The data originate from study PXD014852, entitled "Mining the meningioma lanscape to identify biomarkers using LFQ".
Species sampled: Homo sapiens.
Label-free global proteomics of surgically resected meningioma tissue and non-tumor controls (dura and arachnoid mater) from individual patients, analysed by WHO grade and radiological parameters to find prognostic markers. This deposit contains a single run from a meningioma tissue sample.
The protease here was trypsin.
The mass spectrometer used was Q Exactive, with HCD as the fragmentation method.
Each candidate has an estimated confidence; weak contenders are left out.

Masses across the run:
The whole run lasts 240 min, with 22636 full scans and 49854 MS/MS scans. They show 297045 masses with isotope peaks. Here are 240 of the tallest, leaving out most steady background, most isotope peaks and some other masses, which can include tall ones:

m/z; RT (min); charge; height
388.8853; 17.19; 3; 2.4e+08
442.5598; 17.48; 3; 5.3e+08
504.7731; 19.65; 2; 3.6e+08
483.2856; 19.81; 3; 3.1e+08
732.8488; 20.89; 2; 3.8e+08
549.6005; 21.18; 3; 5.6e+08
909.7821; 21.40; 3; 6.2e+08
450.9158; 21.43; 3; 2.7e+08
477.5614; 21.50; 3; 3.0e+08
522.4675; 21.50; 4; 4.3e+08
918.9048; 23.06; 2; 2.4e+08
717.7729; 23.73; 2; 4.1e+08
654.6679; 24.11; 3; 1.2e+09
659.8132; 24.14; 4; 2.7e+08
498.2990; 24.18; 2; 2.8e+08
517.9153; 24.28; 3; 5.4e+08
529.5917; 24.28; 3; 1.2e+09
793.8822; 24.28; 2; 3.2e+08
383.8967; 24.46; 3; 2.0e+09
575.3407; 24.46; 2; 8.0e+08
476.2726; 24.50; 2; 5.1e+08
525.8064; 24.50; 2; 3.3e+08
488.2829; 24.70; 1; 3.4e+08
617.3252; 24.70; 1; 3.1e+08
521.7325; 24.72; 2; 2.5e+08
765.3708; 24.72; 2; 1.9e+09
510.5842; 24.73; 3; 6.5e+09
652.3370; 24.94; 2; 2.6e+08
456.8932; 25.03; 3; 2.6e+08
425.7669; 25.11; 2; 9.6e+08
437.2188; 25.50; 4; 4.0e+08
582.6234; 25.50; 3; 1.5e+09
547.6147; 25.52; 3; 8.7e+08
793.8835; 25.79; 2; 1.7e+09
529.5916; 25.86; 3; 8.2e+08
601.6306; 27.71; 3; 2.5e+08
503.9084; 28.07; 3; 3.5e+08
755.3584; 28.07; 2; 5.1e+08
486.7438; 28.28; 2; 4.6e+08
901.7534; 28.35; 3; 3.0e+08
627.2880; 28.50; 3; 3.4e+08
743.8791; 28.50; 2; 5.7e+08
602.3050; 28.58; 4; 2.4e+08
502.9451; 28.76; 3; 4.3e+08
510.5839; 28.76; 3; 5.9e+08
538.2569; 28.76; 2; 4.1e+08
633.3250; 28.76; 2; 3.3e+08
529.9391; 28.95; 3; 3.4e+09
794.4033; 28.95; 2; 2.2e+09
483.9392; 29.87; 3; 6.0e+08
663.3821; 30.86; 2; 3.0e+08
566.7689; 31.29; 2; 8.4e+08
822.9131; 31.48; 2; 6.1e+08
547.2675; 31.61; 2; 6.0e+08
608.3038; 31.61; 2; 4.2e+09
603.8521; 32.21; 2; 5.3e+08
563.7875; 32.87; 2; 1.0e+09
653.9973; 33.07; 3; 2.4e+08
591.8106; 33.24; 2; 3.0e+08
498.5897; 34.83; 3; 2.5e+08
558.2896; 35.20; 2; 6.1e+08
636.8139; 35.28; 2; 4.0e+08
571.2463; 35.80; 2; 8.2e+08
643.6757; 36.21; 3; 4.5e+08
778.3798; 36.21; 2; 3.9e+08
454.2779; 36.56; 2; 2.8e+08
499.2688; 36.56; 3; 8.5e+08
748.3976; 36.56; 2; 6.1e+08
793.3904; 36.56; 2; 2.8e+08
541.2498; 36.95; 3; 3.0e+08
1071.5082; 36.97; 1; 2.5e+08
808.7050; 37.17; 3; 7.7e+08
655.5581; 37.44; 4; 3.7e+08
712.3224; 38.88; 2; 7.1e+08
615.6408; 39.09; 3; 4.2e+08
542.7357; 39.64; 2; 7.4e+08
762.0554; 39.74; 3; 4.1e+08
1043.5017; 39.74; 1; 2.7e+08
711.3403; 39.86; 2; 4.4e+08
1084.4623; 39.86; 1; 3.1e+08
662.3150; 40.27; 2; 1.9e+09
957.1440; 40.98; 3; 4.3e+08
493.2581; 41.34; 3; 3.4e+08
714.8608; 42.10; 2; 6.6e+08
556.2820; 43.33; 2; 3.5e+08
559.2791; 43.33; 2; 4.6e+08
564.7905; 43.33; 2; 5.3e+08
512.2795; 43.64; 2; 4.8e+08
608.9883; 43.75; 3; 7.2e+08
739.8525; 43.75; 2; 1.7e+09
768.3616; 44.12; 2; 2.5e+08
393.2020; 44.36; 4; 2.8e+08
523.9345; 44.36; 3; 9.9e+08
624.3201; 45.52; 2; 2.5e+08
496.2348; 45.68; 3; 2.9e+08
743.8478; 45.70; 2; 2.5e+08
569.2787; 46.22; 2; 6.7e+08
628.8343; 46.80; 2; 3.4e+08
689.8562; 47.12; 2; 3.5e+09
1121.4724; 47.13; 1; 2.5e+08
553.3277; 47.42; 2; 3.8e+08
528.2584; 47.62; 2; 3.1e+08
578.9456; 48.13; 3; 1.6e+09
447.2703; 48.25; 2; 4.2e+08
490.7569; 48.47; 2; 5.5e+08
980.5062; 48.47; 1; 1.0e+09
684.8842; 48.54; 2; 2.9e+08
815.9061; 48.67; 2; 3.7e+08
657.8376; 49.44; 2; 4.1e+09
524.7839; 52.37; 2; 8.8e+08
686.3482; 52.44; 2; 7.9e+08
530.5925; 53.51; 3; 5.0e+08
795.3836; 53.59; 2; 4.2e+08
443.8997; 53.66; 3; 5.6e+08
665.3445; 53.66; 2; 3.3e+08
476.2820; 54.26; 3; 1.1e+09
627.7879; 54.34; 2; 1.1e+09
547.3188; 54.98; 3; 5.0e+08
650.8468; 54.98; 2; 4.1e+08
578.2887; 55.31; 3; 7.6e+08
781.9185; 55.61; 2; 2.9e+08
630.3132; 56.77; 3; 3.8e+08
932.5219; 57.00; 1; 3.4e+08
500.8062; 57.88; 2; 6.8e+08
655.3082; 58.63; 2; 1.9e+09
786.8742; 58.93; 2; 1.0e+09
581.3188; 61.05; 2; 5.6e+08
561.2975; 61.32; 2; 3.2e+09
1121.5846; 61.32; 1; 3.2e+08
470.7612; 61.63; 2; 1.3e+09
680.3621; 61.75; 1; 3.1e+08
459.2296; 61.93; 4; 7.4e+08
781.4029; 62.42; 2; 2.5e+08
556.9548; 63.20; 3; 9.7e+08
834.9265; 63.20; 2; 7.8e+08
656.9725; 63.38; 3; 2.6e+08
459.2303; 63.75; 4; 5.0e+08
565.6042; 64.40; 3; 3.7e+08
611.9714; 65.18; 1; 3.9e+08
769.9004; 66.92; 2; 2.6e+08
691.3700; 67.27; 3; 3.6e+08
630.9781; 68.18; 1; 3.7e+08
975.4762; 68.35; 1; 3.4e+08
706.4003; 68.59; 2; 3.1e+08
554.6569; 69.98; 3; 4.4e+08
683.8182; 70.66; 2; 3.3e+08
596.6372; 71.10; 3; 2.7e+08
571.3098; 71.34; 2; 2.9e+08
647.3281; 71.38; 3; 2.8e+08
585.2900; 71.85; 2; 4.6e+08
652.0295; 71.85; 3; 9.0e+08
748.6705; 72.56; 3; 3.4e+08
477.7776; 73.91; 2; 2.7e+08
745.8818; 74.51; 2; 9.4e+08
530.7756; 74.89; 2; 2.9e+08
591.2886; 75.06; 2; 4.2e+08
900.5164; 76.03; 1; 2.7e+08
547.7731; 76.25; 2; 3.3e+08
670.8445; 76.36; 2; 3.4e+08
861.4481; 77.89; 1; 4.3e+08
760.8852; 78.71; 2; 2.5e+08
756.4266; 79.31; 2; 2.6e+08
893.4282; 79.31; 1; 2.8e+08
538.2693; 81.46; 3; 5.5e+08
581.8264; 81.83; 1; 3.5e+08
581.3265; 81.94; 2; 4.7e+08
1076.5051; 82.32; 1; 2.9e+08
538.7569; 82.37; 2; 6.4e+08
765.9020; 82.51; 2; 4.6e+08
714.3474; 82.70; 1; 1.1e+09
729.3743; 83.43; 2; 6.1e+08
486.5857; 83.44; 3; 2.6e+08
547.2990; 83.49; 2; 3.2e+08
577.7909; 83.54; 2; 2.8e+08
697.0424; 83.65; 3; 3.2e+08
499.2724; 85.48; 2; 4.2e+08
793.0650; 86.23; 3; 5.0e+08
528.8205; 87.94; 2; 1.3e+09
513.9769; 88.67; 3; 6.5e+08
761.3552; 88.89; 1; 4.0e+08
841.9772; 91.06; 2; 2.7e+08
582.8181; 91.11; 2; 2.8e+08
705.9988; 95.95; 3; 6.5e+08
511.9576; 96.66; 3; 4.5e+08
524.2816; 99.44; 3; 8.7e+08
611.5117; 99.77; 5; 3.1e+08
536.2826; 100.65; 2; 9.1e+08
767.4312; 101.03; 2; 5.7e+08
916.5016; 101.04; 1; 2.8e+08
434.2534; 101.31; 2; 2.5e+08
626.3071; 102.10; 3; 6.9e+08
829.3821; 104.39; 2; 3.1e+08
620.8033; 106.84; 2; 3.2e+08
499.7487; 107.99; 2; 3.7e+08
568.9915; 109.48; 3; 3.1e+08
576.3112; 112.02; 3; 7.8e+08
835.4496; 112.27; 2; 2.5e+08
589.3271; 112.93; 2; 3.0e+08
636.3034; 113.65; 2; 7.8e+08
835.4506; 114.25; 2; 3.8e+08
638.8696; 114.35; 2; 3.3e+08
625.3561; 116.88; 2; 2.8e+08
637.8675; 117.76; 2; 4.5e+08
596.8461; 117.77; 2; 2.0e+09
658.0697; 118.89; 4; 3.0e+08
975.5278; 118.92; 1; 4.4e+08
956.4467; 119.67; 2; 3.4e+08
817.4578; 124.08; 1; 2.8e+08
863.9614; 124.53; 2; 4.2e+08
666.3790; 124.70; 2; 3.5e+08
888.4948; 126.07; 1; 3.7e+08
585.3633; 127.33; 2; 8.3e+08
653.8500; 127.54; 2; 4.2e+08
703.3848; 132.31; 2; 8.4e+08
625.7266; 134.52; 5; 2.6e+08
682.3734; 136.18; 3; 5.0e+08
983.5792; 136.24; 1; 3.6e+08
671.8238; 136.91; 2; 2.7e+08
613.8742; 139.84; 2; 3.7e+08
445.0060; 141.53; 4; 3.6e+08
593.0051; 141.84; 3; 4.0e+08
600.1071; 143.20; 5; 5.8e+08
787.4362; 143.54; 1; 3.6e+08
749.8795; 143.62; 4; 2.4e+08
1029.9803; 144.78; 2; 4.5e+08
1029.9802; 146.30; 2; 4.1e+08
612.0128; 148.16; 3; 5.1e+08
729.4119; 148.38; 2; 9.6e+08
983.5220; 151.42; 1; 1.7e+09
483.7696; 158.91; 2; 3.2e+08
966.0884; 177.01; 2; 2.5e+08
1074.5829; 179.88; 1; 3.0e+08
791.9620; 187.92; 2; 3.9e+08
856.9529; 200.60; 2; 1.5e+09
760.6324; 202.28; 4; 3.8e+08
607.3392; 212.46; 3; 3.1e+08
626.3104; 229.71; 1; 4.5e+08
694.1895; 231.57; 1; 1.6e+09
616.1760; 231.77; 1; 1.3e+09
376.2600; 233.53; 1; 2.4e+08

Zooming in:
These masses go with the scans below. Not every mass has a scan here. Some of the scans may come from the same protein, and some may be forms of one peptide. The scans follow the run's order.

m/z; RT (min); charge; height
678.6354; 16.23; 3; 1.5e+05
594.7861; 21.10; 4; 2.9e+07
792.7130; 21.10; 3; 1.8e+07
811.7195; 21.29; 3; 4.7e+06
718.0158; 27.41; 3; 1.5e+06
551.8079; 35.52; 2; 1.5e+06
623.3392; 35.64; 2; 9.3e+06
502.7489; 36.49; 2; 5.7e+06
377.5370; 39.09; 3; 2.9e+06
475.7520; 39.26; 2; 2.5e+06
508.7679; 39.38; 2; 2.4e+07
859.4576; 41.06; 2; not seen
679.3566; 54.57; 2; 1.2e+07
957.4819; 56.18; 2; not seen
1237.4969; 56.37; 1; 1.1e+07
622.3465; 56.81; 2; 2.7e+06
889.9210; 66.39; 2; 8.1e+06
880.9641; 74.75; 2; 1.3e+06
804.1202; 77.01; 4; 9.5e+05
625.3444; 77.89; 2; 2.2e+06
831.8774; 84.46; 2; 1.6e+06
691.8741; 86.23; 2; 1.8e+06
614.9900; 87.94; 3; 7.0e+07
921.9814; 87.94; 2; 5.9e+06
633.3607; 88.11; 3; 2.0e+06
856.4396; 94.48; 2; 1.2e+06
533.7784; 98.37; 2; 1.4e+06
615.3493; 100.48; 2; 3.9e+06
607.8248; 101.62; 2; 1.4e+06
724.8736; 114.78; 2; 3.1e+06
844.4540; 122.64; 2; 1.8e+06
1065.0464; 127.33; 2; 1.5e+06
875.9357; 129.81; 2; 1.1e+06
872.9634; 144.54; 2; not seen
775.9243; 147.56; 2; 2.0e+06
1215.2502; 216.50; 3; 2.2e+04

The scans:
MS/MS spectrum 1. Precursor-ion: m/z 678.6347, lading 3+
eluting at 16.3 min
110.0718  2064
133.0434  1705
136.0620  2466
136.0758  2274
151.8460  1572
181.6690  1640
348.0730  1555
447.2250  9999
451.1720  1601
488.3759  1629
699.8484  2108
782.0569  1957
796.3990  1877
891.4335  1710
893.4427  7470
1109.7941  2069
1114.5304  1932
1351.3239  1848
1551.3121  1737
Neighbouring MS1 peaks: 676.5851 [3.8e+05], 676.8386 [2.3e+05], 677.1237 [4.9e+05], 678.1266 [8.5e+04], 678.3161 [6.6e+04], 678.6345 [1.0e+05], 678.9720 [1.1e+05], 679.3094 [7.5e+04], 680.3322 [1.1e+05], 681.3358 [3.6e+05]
Putative peptide: VHQETAADEC[Carbamidomethyl]PPC[Carbamidomethyl]VHGAR (60%); another sequence or form (40%)
Source protein: Collagen alpha-1(XVI) chain (COL16A1, Q07092), if the peptide is right
Fragment annotation: y8++ = 447.23, y8 = 893.44, Imm-H = 110.07, y7 = 796.40, Imm-C(cam) = 133.04

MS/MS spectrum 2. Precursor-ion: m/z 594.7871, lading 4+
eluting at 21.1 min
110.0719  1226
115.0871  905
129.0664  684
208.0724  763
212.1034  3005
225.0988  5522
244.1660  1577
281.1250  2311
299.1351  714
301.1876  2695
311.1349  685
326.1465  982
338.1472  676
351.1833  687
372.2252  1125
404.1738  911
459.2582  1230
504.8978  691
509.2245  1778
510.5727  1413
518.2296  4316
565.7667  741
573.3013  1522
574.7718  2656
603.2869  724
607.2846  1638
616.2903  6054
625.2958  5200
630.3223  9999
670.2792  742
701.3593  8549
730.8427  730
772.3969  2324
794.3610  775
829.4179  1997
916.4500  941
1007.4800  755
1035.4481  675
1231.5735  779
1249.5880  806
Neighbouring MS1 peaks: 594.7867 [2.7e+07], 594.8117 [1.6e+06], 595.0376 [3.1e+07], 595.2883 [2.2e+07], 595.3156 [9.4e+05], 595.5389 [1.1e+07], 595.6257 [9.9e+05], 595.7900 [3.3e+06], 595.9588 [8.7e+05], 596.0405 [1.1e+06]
Putative peptide: SHTSEGAHLDITPNSGAAGNSAGPK (99%)
Source protein: Protein NDRG1 (NDRG1, Q92597)
Fragment annotation: y7 = 630.32, y8 = 701.36, b12-H2O++ = 616.29, b2 = 225.10, b12++ = 625.30, b10++ = 518.23, int. PN = 212.10, y3 = 301.19, b11++ = 574.77, y9 = 772.40, int. PNS-H2O = 281.13, y10 = 829.42, b10-H2O++ = 509.22, y2 = 244.17, y6 = 573.30, y5 = 459.26, Imm-H = 110.07, y4 = 372.23, b3 = 326.15, y11 = 916.45, b8++ = 404.17, b12 = 1249.59, b12-H2O = 1231.57, b16-NH3++ = 794.36, b7 = 670.28, b11-H2O++ = 565.77, b14++ = 730.84, int. PNS = 299.14, y8++ = 351.18, int. GA = 129.07, b10 = 1035.45

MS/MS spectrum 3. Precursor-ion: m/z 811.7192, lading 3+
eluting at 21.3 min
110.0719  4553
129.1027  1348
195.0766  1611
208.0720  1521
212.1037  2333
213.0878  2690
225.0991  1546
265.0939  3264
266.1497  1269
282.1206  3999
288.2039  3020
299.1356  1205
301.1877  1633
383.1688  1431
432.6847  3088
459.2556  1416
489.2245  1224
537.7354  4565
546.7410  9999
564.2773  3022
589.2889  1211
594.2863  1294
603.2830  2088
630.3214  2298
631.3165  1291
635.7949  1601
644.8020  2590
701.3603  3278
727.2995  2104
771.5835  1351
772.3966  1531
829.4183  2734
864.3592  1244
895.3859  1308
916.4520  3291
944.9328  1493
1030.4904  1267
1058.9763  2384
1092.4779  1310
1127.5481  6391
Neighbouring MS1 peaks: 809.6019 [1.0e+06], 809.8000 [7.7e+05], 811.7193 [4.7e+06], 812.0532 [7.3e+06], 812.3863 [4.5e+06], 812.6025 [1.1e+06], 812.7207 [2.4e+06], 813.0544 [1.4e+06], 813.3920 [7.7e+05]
Putative peptide: SH[Carbamidomethyl]TSEGAHLDITPNSGAAGNSAGPK (45%); [Carbamidomethyl]-SHTSEGAHLDITPNSGAAGNSAGPK (25%); another sequence or form (30%)
The doubt is over which residue is modified.
Source protein: Protein NDRG1 (NDRG1, Q92597), if the peptide is right
Fragment annotation, taking the likeliest candidate: b10++ = 546.74, y13 = 1127.55, b10-H2O++ = 537.74, Imm-H = 110.07, b2 = 282.12, y11 = 916.45, y8 = 701.36, b8++ = 432.68, y13++ = 564.28, y10 = 829.42, b12-H2O++ = 644.80, int. PN = 212.10, y7 = 630.32, b7 = 727.30, b11++ = 603.28, y3 = 301.19, y9 = 772.40, b3 = 383.17, y5 = 459.26, y1-H2O = 129.10, b10 = 1092.48, y12 = 1030.49, b8 = 864.36, b9++ = 489.22, int. PNS = 299.14

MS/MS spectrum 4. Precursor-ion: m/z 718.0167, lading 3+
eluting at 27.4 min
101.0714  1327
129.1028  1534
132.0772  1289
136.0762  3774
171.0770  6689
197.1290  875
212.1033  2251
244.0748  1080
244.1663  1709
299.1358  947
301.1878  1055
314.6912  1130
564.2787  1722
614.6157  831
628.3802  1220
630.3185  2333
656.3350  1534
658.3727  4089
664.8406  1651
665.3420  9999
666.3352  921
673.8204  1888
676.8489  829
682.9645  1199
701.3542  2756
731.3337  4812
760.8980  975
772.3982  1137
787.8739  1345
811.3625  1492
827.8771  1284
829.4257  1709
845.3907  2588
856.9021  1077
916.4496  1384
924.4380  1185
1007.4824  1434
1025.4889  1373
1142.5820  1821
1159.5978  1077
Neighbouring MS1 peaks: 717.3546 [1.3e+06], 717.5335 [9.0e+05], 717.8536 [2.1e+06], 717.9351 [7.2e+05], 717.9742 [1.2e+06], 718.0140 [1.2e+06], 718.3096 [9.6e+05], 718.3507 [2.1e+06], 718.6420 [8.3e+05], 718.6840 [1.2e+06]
Relative to scan 2, the neutral mass is about 224.09 Da lighter. Shared peaks include scan 2's y2, y3, y7, y8, y9, y10 and y11. Moved by the same mass: that scan's b10 to 811.36 (b8 here), b12 to 1025.49 (b10 here).
Putative peptide: TSEGAHLDITPNSGAAGNSAGPK (90%)
Source protein: Protein NDRG1 (NDRG1, Q92597)
Fragment annotation: b2-H2O = 171.08, y8 = 701.35, y7 = 630.32, y13++ = 564.28, y2 = 244.17, y10 = 829.43, y1-H2O = 129.10, b8 = 811.36, b10-H2O = 1007.48, y11 = 916.45, b10 = 1025.49, b9 = 924.44, y9 = 772.40, y3 = 301.19, int. PNS = 299.14

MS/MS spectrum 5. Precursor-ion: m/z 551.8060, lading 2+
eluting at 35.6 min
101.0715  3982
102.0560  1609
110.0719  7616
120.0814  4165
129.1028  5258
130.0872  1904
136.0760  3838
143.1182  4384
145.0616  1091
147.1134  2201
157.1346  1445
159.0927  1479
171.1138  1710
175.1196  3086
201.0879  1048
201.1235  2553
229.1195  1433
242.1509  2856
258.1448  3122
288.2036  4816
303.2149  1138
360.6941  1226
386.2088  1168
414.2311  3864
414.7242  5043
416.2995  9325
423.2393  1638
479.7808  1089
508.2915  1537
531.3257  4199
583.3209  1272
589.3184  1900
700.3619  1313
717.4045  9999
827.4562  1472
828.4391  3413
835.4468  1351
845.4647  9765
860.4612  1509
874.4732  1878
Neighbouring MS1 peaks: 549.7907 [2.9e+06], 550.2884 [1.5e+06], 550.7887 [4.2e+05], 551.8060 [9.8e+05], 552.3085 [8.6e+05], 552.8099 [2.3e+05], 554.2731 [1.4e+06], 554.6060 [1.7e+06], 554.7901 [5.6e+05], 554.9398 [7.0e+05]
Putative peptide: SGIQWDLRK (99%)
Source protein: NADH dehydrogenase [ubiquinone] iron-sulfur protein 2, mitochondrial (NDUFS2, O75306)
Fragment annotation: y5 = 717.40, y6 = 845.46, y3 = 416.30, y1-H2O = 129.10, y6-NH3++ = 414.72, int. GI-CO = 143.12, y4 = 531.33, Imm-Q = 101.07, y6-H2O++ = 414.23, y6-NH3 = 828.44, b3 = 258.14, int. IQ = 242.15, int. DL-CO = 201.12, y1 = 147.11, y1-NH3 = 130.09, int. GI = 171.11, y6++ = 423.24, y8++ = 508.29, Imm-W = 159.09, y6-H2O = 827.46, int. DL = 229.12, b4 = 386.21, y2 = 303.21, b2 = 145.06, y7++ = 479.78

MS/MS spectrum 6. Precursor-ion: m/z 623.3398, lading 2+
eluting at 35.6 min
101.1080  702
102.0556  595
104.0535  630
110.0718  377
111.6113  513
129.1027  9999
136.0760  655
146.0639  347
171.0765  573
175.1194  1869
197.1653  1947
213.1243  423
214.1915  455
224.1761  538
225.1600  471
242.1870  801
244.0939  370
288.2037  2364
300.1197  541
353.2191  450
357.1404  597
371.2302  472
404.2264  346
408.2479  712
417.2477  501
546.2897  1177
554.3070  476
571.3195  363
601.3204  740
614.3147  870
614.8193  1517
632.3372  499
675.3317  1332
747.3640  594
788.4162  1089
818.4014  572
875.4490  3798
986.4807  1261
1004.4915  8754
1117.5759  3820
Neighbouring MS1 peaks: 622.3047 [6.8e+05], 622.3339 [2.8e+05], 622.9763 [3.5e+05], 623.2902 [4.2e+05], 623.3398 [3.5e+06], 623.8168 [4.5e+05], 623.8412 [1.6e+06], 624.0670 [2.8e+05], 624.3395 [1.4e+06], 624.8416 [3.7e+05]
Putative peptide: KIESLEEEIR (99%)
Source protein: Glial fibrillary acidic protein (GFAP, P14136)
Fragment annotation: y8 = 1004.49, y9 = 1117.58, y7 = 875.45, y2 = 288.20, y1 = 175.12, y5 = 675.33, y8-H2O = 986.48, y4 = 546.29, y6 = 788.42, b2 = 242.19, a1 = 101.11, Imm-E = 102.06, b2-H2O = 224.18, y3 = 417.25, b3 = 371.23, b2-NH3 = 225.16, a2 = 214.19, b3-H2O = 353.22

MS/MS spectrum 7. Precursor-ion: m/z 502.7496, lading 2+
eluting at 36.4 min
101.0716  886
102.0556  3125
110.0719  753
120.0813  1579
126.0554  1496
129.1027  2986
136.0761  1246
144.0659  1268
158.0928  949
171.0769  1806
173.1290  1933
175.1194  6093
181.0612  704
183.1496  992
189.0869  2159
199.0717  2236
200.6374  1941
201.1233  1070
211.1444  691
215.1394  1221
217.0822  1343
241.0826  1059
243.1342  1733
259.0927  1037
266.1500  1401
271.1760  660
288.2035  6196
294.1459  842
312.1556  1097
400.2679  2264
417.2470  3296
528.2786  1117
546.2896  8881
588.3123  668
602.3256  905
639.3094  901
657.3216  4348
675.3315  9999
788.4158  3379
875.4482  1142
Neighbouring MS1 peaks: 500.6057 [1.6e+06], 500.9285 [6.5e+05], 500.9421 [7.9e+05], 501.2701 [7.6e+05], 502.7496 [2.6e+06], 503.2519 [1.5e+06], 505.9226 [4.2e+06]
Against scan 6, this peptide measures about 241.18 Da lighter. The peaks in common include scan 6's y1, y2, y3, y4, y5, y6 and y7.
Putative peptide: ESLEEEIR (99%)
Source protein: Glial fibrillary acidic protein (GFAP, P14136) (or a close relative)
Fragment annotation: y5 = 675.33, y4 = 546.29, y2 = 288.20, y1 = 175.12, y5-H2O = 657.32, y6 = 788.42, y3 = 417.25, a1 = 102.06, b2-H2O = 199.07, a2 = 189.09, int. SL-CO = 173.13, int. LE = 243.13, b2 = 217.08, int. LE-CO = 215.14, y7 = 875.45, y4-H2O = 528.28, b3-H2O = 312.16, int. SL = 201.12, int. EE-H2O = 241.08, int. EE = 259.09, y1-NH3 = 158.09, y2-NH3 = 271.18

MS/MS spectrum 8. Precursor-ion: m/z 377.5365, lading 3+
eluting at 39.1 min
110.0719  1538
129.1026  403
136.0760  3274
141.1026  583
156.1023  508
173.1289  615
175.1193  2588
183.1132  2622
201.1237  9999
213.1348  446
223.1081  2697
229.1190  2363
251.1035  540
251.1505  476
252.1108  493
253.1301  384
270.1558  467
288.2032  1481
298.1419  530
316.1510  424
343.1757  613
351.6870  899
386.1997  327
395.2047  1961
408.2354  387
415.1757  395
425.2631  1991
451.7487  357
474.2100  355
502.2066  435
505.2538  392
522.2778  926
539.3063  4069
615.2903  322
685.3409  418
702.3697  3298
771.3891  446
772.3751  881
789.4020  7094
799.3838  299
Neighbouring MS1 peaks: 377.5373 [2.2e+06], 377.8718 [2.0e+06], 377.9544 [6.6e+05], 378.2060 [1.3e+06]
Putative peptide: LDLSYNHLR (99%)
Source protein: Fibromodulin (FMOD, Q06828)
Fragment annotation: a2 = 201.12, y6 = 789.40, y4 = 539.31, y5 = 702.37, Imm-Y = 136.08, int. SY-CO = 223.11, y1 = 175.12, b2 = 229.12, y3 = 425.26, y6++ = 395.20, Imm-H = 110.07, y2 = 288.20, y4-NH3 = 522.28, y5++ = 351.69, y6-NH3 = 772.38, y5-NH3++ = 343.18, int. SY = 251.10, int. DLS-H2O = 298.14, int. NH = 252.11, int. HL = 251.15, y4++ = 270.16, y3++ = 213.13, y6-H2O = 771.39, int. SYNH = 502.21, int. DLS = 316.15, y5-NH3 = 685.34, int. YNH = 415.18, y3-NH3 = 408.24, y7++ = 451.75, y6-H2O++ = 386.20

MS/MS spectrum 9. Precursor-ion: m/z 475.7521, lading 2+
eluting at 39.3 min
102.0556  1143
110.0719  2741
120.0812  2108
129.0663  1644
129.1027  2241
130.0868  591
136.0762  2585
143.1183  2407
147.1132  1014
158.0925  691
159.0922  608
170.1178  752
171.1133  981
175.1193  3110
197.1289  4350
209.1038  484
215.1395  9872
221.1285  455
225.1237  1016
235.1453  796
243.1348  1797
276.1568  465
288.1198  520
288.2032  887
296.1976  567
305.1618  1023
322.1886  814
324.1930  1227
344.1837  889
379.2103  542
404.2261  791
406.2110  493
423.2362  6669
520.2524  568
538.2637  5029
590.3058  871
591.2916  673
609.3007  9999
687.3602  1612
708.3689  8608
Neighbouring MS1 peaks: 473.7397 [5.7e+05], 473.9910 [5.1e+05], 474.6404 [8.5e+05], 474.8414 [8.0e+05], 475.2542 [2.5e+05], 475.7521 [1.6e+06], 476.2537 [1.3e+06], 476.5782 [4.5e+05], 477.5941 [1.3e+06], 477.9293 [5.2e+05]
Putative peptide: EIVADTFR (99%)
Source protein: Putative hydrolase DDAH2 (DDAH2, O95865)
Fragment annotation: y5 = 609.30, a2 = 215.14, y6 = 708.37, y3 = 423.24, y4 = 538.26, y1 = 175.12, int. VA-CO = 143.12, Imm-F = 120.08, b2 = 243.13, b3-H2O = 324.19, a1 = 102.06, y2-NH3 = 305.16, b2-H2O = 225.12, int. VA = 171.11, y2 = 322.19, y1-NH3 = 158.09, y5-H2O = 591.29, y4-H2O = 520.25, int. ADT = 288.12, y3-NH3 = 406.21

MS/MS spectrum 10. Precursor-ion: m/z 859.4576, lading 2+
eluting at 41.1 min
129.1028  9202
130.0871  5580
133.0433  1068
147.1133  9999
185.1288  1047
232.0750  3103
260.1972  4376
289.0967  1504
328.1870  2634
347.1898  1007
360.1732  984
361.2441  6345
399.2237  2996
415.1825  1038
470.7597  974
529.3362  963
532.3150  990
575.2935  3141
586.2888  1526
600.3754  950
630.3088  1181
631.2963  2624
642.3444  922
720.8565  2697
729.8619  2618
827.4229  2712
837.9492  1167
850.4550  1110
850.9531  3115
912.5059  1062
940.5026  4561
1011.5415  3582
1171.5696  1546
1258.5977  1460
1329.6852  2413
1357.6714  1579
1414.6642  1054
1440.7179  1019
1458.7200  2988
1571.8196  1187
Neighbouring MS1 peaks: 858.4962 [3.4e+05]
Putative peptide: AC[Carbamidomethyl]GVSRPVIAC[Carbamidomethyl]SVTIK (99%)
Source protein: NHP2-like protein 1 (SNU13, P55769)
Fragment annotation: y1 = 147.11, y1-H2O = 129.10, y3 = 361.24, y1-NH3 = 130.09, b9 = 940.50, y2 = 260.20, b10 = 1011.54, parent-NH3++ = 850.95, b2 = 232.08, b14 = 1458.72, b8 = 827.42, b14-H2O++ = 720.86, b6 = 631.30, b14++ = 729.86, a13 = 1329.69, b13 = 1357.67, b11 = 1171.57, b11++ = 586.29, b3 = 289.10, b12 = 1258.60, parent-H2O++ = 850.46, Imm-C(cam) = 133.04, a9 = 912.51, int. IA = 185.13, b14-H2O = 1440.72, b9++ = 470.76, y5-H2O = 529.34

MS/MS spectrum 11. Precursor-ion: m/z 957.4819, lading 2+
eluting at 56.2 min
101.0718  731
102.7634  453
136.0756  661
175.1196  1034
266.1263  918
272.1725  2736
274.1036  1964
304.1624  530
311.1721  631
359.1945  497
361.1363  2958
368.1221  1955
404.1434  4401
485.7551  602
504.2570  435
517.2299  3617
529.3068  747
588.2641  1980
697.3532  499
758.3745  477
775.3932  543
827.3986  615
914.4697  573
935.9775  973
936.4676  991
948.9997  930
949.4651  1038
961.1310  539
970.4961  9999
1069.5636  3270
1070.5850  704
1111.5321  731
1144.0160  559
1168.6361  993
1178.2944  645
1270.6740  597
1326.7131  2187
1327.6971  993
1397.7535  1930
Putative peptide: [Carbamyl]-STGDIAGTVVPETNKEPR (90%)
Source protein: Tight junction protein 2 (TJP2, Q9UDY2)
Fragment annotation: y8 = 970.50, b4 = 404.14, b5 = 517.23, y9 = 1069.56, y2 = 272.17, y12 = 1326.71, b6 = 588.26, int. TGD = 274.10, y13 = 1397.75, y1 = 175.12, y10 = 1168.64, y4 = 529.31, b9-H2O = 827.40

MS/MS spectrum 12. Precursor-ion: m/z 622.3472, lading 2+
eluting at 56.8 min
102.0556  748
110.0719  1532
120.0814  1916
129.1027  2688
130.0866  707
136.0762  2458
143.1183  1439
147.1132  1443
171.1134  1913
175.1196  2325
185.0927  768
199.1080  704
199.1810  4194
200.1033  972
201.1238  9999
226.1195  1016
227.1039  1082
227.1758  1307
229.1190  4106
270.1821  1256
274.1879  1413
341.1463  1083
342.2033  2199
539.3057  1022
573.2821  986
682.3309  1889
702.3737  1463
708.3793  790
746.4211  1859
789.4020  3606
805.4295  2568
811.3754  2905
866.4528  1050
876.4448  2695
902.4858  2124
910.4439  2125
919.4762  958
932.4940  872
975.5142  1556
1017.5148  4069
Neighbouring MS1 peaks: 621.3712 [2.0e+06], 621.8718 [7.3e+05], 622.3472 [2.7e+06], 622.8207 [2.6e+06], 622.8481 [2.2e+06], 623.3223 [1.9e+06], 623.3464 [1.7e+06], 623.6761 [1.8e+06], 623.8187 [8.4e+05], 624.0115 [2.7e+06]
Against scan 8, the neutral mass is about 113.09 Da heavier. The peaks in common include that scan's y1, y4, y5 and y6. Shifted by that mass: scan 8's b2 to 342.20 (b3 here).
Putative peptide: LLDLSYNHLR (99%)
Source protein: Fibromodulin (FMOD, Q06828)
Fragment annotation: a2 = 199.18, y8 = 1017.51, y6 = 789.40, Imm-Y = 136.08, y1 = 175.12, b3 = 342.20, y7 = 902.49, Imm-H = 110.07, y5 = 702.37, b2 = 227.18, y4 = 539.31

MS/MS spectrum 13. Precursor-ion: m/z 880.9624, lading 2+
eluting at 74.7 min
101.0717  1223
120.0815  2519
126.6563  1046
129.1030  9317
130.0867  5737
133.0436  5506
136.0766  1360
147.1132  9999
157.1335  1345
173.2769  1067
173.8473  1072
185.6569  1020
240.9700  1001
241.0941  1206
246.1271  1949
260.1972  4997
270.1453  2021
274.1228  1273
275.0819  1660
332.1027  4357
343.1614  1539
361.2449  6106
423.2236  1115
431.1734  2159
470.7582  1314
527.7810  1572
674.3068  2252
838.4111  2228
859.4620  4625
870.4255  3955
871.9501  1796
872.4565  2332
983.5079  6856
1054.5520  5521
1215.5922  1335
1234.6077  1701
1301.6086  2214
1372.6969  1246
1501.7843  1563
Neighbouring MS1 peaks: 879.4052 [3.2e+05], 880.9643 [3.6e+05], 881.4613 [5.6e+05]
Relative to scan 10, the neutral mass is about 43.01 Da heavier. Shared peaks include scan 10's y1, y2 and y3. Moved by the same mass: scan 10's b2 to 275.08, b3 to 332.10, b6 to 674.31, b8 to 870.43, b9 to 983.51.
Putative peptide: [Carbamyl]-AC[Carbamidomethyl]GVSRPVIAC[Carbamidomethyl]SVTIK (90%)
Source protein: NHP2-like protein 1 (SNU13, P55769)
Fragment annotation: y1 = 147.11, y1-H2O = 129.10, b9 = 983.51, y3 = 361.24, y1-NH3 = 130.09, b10 = 1054.55, Imm-C(cam) = 133.04, y2 = 260.20, b3 = 332.10, b8 = 870.43, parent-NH3++ = 872.46, b6 = 674.31, b12 = 1301.61, b4 = 431.17, parent-H2O++ = 871.95, b2 = 275.08, b10++ = 527.78

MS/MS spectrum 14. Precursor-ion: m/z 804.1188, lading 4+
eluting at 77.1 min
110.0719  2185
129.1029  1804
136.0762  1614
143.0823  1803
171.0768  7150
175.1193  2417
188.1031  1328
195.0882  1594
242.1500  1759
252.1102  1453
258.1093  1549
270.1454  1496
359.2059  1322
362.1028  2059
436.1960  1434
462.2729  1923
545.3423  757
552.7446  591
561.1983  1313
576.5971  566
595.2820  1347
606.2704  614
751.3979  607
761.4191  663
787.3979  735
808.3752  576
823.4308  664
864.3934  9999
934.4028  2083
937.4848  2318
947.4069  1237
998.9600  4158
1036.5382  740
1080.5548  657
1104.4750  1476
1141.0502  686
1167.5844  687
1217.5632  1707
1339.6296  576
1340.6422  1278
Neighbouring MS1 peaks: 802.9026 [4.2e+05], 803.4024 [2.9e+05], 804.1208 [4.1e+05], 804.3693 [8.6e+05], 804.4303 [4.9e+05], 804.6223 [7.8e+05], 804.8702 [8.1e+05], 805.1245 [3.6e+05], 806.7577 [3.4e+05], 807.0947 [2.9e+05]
Putative peptide: GHP[Oxidation]GAP[Oxidation]GPSGSP[Oxidation]GLP[Oxidation]GVP[Oxidation]GSMGDMVNYDEIKR (40%); another sequence or form (60%)
Source protein: Collagen alpha-1(XVI) chain (COL16A1, Q07092), if the peptide is right
Fragment annotation: y15++ = 864.39, int. P[Oxidation]G = 171.08, y18++ = 998.96, y1 = 175.12, y7 = 937.48, Imm-H = 110.07, b11 = 934.40, int. P[Oxidation]G-CO = 143.08, b14 = 1217.56, Imm-Y = 136.08, b2 = 195.09, int. GSP[Oxidation] = 258.11, int. P[Oxidation]GV = 270.15, b13 = 1104.48, b5 = 436.20, int. P[Oxidation]GSMGD = 561.20, y4 = 545.34, y8 = 1036.54, y9 = 1167.58, y6 = 823.43, b7 = 606.27, b13++ = 552.74, y11 = 1339.63, y15+++ = 576.60

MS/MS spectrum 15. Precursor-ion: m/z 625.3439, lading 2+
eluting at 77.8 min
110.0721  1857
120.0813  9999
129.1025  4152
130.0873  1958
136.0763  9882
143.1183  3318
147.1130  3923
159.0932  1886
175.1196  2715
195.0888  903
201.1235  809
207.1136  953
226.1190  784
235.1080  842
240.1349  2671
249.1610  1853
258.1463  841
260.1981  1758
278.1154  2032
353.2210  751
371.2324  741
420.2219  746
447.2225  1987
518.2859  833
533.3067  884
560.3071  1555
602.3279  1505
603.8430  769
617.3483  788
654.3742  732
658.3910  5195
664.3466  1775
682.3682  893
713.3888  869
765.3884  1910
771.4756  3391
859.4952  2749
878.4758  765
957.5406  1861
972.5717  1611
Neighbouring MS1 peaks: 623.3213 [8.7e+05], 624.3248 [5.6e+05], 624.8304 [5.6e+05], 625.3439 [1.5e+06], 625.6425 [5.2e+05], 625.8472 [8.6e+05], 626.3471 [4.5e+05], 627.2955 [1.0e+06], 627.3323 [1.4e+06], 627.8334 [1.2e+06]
Putative peptide: [Carbamyl]-AYINKVEELK (85%); another sequence or form (15%)
Source protein: Acyl-CoA-binding protein (DBI, P07108)
Fragment annotation: Imm-Y = 136.08, y1-H2O = 129.10, y1 = 147.11, y7 = 859.50, b2 = 278.12, y1-NH3 = 130.09, y2 = 260.20, y8 = 972.57, y4 = 518.29, y5 = 617.35, y3-H2O = 371.23

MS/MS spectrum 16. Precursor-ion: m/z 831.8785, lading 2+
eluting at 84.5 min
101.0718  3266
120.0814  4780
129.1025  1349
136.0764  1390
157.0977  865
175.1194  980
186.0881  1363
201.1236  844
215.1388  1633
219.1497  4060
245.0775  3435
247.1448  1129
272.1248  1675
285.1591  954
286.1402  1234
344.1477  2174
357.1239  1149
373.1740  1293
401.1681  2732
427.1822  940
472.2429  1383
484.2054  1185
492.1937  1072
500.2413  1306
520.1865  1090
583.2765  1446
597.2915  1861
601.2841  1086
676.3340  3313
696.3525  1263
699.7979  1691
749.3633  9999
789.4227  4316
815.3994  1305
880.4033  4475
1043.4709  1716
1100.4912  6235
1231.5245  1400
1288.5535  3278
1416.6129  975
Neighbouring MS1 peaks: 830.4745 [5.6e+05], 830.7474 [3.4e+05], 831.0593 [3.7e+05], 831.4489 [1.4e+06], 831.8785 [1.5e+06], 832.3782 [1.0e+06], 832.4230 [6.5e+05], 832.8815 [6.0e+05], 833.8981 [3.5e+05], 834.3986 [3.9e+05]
Putative peptide: FVQGMGYMPSASMTR (99%)
Source protein: Protein NDRG1 (NDRG1, Q92597)
Fragment annotation: y7 = 749.36, y10 = 1100.49, Imm-F = 120.08, y8 = 880.40, a2 = 219.15, y12 = 1288.55, Imm-Q = 101.07, y9 = 1043.47, y13-H2O++ = 699.80, y11 = 1231.52, Imm-Y = 136.08, int. QG = 186.09, b2 = 247.14, y1 = 175.12, y13 = 1416.61, int. VQG = 285.16

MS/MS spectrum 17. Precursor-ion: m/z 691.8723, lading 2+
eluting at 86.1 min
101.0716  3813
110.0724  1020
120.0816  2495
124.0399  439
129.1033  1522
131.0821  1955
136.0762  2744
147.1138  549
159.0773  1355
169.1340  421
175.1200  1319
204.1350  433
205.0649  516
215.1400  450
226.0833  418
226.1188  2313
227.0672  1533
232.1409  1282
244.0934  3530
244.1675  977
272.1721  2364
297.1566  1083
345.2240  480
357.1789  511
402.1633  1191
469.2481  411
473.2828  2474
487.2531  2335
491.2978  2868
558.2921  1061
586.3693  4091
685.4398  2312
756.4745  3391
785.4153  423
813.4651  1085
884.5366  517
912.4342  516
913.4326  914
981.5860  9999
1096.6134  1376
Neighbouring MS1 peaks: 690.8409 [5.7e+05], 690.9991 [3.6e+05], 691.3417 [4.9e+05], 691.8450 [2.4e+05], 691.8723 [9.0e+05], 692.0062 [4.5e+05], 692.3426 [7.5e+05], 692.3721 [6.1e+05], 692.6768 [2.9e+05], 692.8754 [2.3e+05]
Putative peptide: SAQDPQAVLGALGR (99%)
Source protein: Valine--tRNA ligase (VARS1, P26640)
Fragment annotation: y10 = 981.59, y6 = 586.37, Imm-Q = 101.07, int. QD = 244.09, y8 = 756.47, y10++ = 491.30, y5 = 473.28, int. PQ = 226.12, y7 = 685.44, a2 = 131.08, y11 = 1096.61, b2 = 159.08, y1 = 175.12, y2 = 232.14, b4 = 402.16, int. PQA = 297.16, y9 = 884.54, y3 = 345.22

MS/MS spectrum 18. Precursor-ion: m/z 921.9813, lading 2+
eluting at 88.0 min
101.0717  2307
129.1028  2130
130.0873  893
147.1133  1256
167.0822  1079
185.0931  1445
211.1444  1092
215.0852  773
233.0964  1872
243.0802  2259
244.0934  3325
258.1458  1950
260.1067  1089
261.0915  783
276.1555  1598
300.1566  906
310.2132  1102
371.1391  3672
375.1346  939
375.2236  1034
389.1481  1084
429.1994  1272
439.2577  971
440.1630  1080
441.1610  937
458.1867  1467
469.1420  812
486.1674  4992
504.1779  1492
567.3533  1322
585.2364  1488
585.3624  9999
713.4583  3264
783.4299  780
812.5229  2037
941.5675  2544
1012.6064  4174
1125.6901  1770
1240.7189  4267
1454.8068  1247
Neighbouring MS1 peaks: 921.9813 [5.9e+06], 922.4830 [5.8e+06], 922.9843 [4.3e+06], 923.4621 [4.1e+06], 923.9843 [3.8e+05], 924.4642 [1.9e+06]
Putative peptide: EMQDVDLAEVKPLVEK (99%)
Source protein: Protein NDRG1 (NDRG1, Q92597)
Fragment annotation: y5 = 585.36, b4-H2O = 486.17, y11 = 1240.72, y9 = 1012.61, b3-H2O = 371.14, int. QD = 244.09, y6 = 713.46, y8 = 941.57, Imm-Q = 101.07, b2-H2O = 243.08, y1-H2O = 129.10, y7 = 812.52, y2-H2O = 258.15, a2 = 233.10, y10 = 1125.69, y2 = 276.16, b4 = 504.18, b5-H2O = 585.24, int. QDVD = 458.19, y5-H2O = 567.35, int. DLAE = 429.20, y1 = 147.11, y13 = 1454.81, int. PLV = 310.21, int. PL = 211.14, int. MQ = 260.11, b3 = 389.15, y3 = 375.22, int. PLVE = 439.26, int. MQD = 375.13, int. DLA = 300.16, y1-NH3 = 130.09, b2 = 261.09, y14-NH3++ = 783.43

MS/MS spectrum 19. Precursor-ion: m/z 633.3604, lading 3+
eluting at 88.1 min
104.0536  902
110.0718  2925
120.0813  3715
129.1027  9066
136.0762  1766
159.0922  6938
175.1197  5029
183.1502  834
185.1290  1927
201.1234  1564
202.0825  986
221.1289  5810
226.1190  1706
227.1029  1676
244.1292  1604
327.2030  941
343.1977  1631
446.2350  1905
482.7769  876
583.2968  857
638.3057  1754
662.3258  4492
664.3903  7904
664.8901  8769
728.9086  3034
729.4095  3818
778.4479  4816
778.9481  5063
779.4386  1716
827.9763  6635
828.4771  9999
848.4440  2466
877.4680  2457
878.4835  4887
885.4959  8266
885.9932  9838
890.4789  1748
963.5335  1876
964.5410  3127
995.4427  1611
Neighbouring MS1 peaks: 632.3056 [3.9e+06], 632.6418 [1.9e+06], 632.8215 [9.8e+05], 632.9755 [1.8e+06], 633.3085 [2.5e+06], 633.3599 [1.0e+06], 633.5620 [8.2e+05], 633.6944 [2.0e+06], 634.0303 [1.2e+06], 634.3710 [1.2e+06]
Putative peptide: KDVVEPLLRPQWYVR (99%)
Source protein: Valine--tRNA ligase (VARS1, P26640)
Fragment annotation: y13++ isotope = 828.48, y14++ isotope = 885.99, y10++ isotope = 664.89, y14++ = 885.50, y10++ = 664.39, Imm-W = 159.09, y13++ = 827.98, y12++ isotope = 778.95, y1 = 175.12, y12++ = 778.45, y11++ isotope = 729.41, y11++ = 728.91, y6 = 848.44, Imm-Y = 136.08, b2-H2O = 226.12, b2-NH3 = 227.10, b3 = 343.20, b2 = 244.13

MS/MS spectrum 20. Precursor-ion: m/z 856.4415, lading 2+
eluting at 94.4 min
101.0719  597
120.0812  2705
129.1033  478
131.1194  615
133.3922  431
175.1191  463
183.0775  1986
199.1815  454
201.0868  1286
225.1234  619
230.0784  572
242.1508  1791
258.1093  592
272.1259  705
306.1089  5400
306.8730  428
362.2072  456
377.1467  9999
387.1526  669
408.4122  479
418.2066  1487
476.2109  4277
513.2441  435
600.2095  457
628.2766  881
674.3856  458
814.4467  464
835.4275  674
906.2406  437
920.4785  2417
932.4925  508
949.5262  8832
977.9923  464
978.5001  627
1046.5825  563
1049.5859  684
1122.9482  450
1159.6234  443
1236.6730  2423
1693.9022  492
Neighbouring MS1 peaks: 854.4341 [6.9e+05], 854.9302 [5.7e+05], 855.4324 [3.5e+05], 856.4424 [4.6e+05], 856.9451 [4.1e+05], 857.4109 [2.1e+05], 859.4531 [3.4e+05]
Putative peptide: [Carbamyl]-DFAVSTVPVSGPSHLR (40%); another sequence or form (60%)
Source protein: Putative hydrolase DDAH2 (DDAH2, O95865), if the peptide is right
Fragment annotation: b3 = 377.15, y9 = 949.53, b2 = 306.11, b4 = 476.21, Imm-F = 120.08, y12 = 1236.67, y9-NH3 = 932.49, y1 = 175.12

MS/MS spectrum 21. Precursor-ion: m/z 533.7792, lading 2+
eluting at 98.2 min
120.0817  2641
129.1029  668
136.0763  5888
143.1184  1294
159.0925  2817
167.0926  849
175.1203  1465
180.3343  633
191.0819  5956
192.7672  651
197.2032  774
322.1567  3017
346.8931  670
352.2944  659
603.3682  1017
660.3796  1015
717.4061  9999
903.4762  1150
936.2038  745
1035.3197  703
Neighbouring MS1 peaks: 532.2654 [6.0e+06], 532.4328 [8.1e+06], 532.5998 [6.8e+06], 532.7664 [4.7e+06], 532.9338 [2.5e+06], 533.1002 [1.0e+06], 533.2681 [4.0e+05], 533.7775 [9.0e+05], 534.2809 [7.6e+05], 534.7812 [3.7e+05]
Putative peptide: YWGGPAFLR (99%)
Source protein: Sulfide:quinone oxidoreductase, mitochondrial (SQOR, Q9Y6N5)
Fragment annotation: y7 = 717.41, Imm-Y = 136.08, a2 = 322.16, Imm-W = 159.09, Imm-F = 120.08, y1 = 175.12, y8 = 903.48, y5 = 603.37, y6 = 660.38

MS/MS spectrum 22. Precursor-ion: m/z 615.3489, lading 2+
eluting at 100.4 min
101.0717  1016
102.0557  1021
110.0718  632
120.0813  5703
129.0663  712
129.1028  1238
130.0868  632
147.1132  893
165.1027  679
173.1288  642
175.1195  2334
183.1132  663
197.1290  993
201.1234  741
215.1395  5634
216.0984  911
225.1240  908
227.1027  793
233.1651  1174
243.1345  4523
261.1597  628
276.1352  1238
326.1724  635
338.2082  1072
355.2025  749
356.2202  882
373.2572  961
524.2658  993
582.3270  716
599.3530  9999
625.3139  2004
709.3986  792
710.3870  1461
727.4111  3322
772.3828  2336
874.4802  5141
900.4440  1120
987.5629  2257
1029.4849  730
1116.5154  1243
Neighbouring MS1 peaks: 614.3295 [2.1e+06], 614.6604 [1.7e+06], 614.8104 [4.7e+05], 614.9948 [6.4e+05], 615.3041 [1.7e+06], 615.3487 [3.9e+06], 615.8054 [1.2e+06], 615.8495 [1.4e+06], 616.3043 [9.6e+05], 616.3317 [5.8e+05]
Putative peptide: ELLFQPEVVR (99%)
Source protein: Catenin delta-1 (CTNND1, O60716)
Fragment annotation: y5 = 599.35, Imm-F = 120.08, a2 = 215.14, y7 = 874.48, b2 = 243.13, y6 = 727.41, y1 = 175.12, y8 = 987.56, b6-H2O = 710.39, int. FQ = 276.14, int. LF-CO = 233.17, b3-H2O = 338.21, a1 = 102.06, Imm-Q = 101.07, y3 = 373.26, b2-H2O = 225.12, b3 = 356.22, int. PE = 227.10, y6-H2O = 709.40, y6-H2O++ = 355.20, y5-NH3 = 582.33, int. PEV = 326.17, int. LF = 261.16

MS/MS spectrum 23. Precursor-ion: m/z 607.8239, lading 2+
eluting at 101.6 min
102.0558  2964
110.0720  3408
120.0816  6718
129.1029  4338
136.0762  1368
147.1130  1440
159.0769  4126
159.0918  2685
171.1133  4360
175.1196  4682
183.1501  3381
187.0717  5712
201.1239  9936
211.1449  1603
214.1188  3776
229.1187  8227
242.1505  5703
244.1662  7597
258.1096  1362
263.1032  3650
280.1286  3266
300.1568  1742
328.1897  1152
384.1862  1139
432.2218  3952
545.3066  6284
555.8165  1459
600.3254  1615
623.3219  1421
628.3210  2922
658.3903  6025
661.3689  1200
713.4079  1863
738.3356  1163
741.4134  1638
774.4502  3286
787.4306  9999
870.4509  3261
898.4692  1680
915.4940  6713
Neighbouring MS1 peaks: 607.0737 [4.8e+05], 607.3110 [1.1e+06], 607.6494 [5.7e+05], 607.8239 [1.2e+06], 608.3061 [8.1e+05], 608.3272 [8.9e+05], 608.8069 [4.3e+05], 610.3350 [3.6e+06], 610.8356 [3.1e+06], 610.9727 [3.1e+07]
Putative peptide: DALQEIIQER (99%)
Source protein: Sulfide:quinone oxidoreductase, mitochondrial (SQOR, Q9Y6N5)
Fragment annotation: y6 = 787.43, y7 = 915.49, y4 = 545.31, y5 = 658.39, b2 = 187.07, y1 = 175.12, a2 = 159.08, y3 = 432.22, Imm-E = 102.06, b3 = 300.16, y7-NH3 = 898.47

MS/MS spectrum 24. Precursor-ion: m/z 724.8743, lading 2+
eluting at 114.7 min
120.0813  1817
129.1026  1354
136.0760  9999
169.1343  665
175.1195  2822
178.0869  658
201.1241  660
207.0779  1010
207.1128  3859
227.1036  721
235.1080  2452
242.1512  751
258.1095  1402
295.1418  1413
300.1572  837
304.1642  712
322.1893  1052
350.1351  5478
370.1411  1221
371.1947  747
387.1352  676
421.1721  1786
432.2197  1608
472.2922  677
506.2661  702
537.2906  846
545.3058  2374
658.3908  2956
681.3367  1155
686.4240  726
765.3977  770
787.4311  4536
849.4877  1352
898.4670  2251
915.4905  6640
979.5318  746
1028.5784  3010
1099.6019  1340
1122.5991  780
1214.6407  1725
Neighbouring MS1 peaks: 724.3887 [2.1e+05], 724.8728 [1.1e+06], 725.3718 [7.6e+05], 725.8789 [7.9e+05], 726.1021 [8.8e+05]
Against scan 23, the neutral mass is about 234.10 Da heavier. Recurring here: that scan's y1, y3, y4, y5, y6 and y7. Moved by the same mass: scan 23's b2 to 421.17 (b4 here).
Putative peptide: YADALQEIIQER (99%)
Source protein: Sulfide:quinone oxidoreductase, mitochondrial (SQOR, Q9Y6N5)
Fragment annotation: Imm-Y = 136.08, y7 = 915.49, b3 = 350.14, y6 = 787.43, a2 = 207.11, y8 = 1028.58, y5 = 658.39, y1 = 175.12, b2 = 235.11, y4 = 545.31, y7-NH3 = 898.47, b4 = 421.17, y10 = 1214.64, y3 = 432.22, int. QE = 258.11, y9 = 1099.60, int. DAL = 300.16, int. LQ = 242.15, int. LQE = 371.19, y2 = 304.16

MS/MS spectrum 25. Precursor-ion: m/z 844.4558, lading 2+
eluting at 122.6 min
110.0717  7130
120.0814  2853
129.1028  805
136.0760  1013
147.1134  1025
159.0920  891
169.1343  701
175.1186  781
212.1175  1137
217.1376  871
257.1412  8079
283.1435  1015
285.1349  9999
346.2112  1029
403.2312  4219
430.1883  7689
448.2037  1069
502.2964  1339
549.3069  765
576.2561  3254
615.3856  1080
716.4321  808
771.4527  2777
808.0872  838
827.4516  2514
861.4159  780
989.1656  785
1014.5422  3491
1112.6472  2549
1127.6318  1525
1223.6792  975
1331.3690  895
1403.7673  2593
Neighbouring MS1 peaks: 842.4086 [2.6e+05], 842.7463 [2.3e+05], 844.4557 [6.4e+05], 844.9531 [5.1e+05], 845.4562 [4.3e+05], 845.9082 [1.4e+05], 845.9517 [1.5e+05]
Putative peptide: HFYQPIWTLVGAGAK (99%)
Source protein: Sulfide:quinone oxidoreductase, mitochondrial (SQOR, Q9Y6N5)
Fragment annotation: b2 = 285.13, a2 = 257.14, b3-H2O = 430.19, Imm-H = 110.07, y5 = 403.23, b4 = 576.26, Imm-F = 120.08, y13 = 1403.77, y11 = 1112.65, y6 = 502.30, y7 = 615.39, b3 = 448.20, y4 = 346.21, y1 = 147.11, Imm-Y = 136.08, y12-NH3 = 1223.68, Imm-W = 159.09, y8 = 716.43, y1-H2O = 129.10

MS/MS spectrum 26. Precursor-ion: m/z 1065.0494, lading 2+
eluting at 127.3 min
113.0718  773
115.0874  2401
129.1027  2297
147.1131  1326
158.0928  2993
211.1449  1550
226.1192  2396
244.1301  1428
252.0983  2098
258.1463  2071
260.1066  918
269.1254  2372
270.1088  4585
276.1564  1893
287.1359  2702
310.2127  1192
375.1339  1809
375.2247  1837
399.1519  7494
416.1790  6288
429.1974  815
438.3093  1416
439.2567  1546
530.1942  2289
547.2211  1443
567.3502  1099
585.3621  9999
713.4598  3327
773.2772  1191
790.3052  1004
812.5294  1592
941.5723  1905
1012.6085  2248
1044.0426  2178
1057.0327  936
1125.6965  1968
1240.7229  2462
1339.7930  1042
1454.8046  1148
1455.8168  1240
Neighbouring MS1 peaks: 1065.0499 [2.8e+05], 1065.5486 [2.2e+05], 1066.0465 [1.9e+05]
Against scan 18, this peptide measures about 286.14 Da heavier. Shared peaks include that scan's y5, y6, y7, y8, y9, y10, y11 and y13.
Putative peptide: [Carbamyl]-SREMQDVDLAEVKPLVEK (90%)
Source protein: Protein NDRG1 (NDRG1, Q92597)
Fragment annotation: y5 = 585.36, y6 = 713.46, y11 = 1240.72, y1-H2O = 129.10, y9 = 1012.61, y2-H2O = 258.15, y10 = 1125.70, y8 = 941.57, y2 = 276.16, y3 = 375.22, int. MQD = 375.13, y7 = 812.53, int. PL = 211.14, int. PLVE = 439.26, int. VKPL = 438.31, y1 = 147.11, y13 isotope = 1455.82, int. PLV = 310.21, y13 = 1454.80, y5-H2O = 567.35, y12 = 1339.79, int. MQ = 260.11, int. DLAE = 429.20

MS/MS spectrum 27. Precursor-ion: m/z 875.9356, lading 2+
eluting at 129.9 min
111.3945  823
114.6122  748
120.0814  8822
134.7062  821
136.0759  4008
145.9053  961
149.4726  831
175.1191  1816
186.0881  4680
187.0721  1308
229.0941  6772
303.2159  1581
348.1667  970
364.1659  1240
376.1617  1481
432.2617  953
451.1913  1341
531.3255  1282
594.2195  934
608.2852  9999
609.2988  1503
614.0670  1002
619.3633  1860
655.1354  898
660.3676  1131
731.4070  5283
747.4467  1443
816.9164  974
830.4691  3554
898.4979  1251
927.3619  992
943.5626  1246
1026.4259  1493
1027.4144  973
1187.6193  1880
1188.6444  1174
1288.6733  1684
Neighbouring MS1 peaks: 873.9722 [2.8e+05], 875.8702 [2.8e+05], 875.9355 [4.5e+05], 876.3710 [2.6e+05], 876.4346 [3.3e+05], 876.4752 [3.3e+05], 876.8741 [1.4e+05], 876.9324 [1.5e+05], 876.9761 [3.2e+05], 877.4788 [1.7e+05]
Putative peptide: none found

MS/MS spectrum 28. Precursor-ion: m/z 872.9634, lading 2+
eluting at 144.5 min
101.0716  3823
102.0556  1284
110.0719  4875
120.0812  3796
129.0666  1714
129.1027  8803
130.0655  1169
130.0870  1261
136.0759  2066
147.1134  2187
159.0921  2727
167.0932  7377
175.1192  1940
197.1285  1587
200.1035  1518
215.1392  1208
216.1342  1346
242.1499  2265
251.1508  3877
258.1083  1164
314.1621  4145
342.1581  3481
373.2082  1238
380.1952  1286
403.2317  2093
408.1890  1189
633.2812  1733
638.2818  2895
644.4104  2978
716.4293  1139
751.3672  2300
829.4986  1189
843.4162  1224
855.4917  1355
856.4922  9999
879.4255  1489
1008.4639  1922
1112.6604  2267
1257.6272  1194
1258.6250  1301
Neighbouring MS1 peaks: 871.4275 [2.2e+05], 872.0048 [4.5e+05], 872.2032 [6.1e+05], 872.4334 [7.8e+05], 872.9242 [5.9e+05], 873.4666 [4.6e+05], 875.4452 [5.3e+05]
Putative peptide: H[Carbamidomethyl]FYQPIWTLVGAGAK (20%); [Carbamidomethyl]-HFYQPIWTLVGAGAK (15%); another sequence or form (65%)
The doubt is over which residue is modified.
Source protein: Sulfide:quinone oxidoreductase, mitochondrial (SQOR, Q9Y6N5), if the peptide is right
Fragment annotation, taking the likeliest candidate: y1-H2O = 129.10, a1 = 167.09, Imm-H = 110.07, a2 = 314.16, Imm-Q = 101.07, Imm-F = 120.08, b2 = 342.16, Imm-W = 159.09, y11 = 1112.66, y1 = 147.11, y5 = 403.23, Imm-Y = 136.08, b4 = 633.28, int. AGA = 200.10, y1-NH3 = 130.09, b6 = 843.42, y8 = 716.43

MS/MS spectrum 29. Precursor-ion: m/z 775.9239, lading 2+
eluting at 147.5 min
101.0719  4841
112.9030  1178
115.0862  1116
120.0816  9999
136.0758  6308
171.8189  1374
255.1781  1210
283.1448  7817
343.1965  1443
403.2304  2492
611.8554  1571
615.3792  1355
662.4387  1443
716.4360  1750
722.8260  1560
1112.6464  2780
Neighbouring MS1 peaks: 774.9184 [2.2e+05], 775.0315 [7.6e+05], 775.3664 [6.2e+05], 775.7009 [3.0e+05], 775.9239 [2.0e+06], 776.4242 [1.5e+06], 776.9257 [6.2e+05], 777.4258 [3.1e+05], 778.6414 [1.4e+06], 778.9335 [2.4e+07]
Relative to scan 25, this peptide measures about 137.06 Da lighter. Recurring here: scan 25's y5, y7, y8 and y11.
Putative peptide: FYQPIWTLVGAGAK (90%)
Source protein: Sulfide:quinone oxidoreductase, mitochondrial (SQOR, Q9Y6N5)
Fragment annotation: Imm-F = 120.08, a2 = 283.14, Imm-Y = 136.08, Imm-Q = 101.07, y11 = 1112.65, y5 = 403.23, y8 = 716.44, y12-H2O++ = 611.86, y7 = 615.38

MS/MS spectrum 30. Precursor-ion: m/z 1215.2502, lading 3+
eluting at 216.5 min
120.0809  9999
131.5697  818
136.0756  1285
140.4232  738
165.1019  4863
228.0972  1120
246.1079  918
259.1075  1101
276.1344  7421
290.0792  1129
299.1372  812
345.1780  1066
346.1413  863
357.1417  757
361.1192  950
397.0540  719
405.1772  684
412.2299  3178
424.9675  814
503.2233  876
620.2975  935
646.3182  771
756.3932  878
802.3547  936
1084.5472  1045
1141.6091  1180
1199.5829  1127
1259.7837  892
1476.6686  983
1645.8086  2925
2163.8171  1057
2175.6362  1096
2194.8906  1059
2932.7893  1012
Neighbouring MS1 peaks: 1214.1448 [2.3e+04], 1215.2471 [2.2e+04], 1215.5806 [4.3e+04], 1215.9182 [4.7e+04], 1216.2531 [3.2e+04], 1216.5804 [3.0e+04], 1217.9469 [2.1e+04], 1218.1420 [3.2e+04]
Putative peptide: FQSSAVMALQEAC[Carbamidomethyl]EAYLVGLFEDTNLC[Carbamidomethyl]AIH[Carbamidomethyl]AK (40%); another sequence or form (60%)
Source protein: Histone H3.1 (H3C1, P68431), if the peptide is right
Fragment annotation: Imm-F = 120.08, b2 = 276.13, y3 = 412.23, y14 = 1645.81, Imm-Y = 136.08, int. C[Carbamidomethyl]E = 290.08, y10 = 1199.58, int. SSA-H2O = 228.10, b2-NH3 = 259.11, int. SSAV = 345.18, y9 = 1084.55, int. EAC[Carbamidomethyl] = 361.12, b6 = 620.30, int. SSA = 246.11, y6 = 756.39, b5-H2O = 503.22, b3-NH3 = 346.14

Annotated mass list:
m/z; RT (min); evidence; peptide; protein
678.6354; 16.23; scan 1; VHQETAADEC[Carbamidomethyl]PPC[Carbamidomethyl]VHGAR (uncertain); COL16A1, if the peptide is right
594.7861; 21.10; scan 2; SHTSEGAHLDITPNSGAAGNSAGPK; NDRG1
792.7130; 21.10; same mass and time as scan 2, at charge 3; SHTSEGAHLDITPNSGAAGNSAGPK; NDRG1
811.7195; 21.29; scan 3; SH[Carbamidomethyl]TSEGAHLDITPNSGAAGNSAGPK (only a guess); NDRG1, if the peptide is right
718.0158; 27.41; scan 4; TSEGAHLDITPNSGAAGNSAGPK; NDRG1
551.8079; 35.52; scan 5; SGIQWDLRK; NDUFS2
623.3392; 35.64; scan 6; KIESLEEEIR; GFAP
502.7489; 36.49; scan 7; ESLEEEIR; GFAP (or a close relative)
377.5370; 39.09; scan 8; LDLSYNHLR; FMOD
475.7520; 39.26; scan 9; EIVADTFR; DDAH2
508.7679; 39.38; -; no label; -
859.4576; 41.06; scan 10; AC[Carbamidomethyl]GVSRPVIAC[Carbamidomethyl]SVTIK; SNU13
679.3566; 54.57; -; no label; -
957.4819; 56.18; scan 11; [Carbamyl]-STGDIAGTVVPETNKEPR; TJP2
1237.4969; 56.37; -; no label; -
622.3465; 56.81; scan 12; LLDLSYNHLR; FMOD
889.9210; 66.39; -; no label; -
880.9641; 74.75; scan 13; [Carbamyl]-AC[Carbamidomethyl]GVSRPVIAC[Carbamidomethyl]SVTIK; SNU13
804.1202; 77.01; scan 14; GHP[Oxidation]GAP[Oxidation]GPSGSP[Oxidation]GLP[Oxidation]GVP[Oxidation]GSMGDMVNYDEIKR (only a guess); COL16A1, if the peptide is right
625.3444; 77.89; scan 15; [Carbamyl]-AYINKVEELK; DBI
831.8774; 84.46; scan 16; FVQGMGYMPSASMTR; NDRG1
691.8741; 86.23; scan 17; SAQDPQAVLGALGR; VARS1
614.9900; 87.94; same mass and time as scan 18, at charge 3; EMQDVDLAEVKPLVEK; NDRG1
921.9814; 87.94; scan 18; EMQDVDLAEVKPLVEK; NDRG1
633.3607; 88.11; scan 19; KDVVEPLLRPQWYVR; VARS1
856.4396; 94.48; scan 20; [Carbamyl]-DFAVSTVPVSGPSHLR (only a guess); DDAH2, if the peptide is right
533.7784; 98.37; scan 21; YWGGPAFLR; SQOR
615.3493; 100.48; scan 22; ELLFQPEVVR; CTNND1
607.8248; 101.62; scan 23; DALQEIIQER; SQOR
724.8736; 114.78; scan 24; YADALQEIIQER; SQOR
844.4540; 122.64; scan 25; HFYQPIWTLVGAGAK; SQOR
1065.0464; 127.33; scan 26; [Carbamyl]-SREMQDVDLAEVKPLVEK; NDRG1
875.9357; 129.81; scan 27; no label; -
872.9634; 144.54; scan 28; H[Carbamidomethyl]FYQPIWTLVGAGAK (only a guess); SQOR, if the peptide is right
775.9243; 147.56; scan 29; FYQPIWTLVGAGAK; SQOR
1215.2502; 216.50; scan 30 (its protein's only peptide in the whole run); FQSSAVMALQEAC[Carbamidomethyl]EAYLVGLFEDTNLC[Carbamidomethyl]AIH[Carbamidomethyl]AK (only a guess); H3C1, if the peptide is right (rests on one peptide)

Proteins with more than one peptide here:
- Scans 2, 4, 16, 18 and 26: 5 peptides of Protein NDRG1 (NDRG1, Q92597). These scans cover residues 2-19, 308-322 and 364-388 of its 394 residues. Scan 3 may belong here too.
- Scans 6 and 7: 2 peptides of Glial fibrillary acidic protein (GFAP, P14136). These scans cover residues 189-198 of its 432 residues. 1 of the peptides could also come from a close relative.
- Scans 8 and 12: 2 peptides of Fibromodulin (FMOD, Q06828). These scans cover residues 227-236 of its 376 residues.
- Scans 17 and 19: 2 peptides of Valine--tRNA ligase (VARS1, P26640). These scans cover residues 124-137 and 667-681 of its 1264 residues.
- Scans 21, 23, 24, 25 and 29: 5 peptides of Sulfide:quinone oxidoreductase, mitochondrial (SQOR, Q9Y6N5). These scans cover residues 80-94, 242-253 and 434-442 of its 450 residues. Scan 28 may belong here too.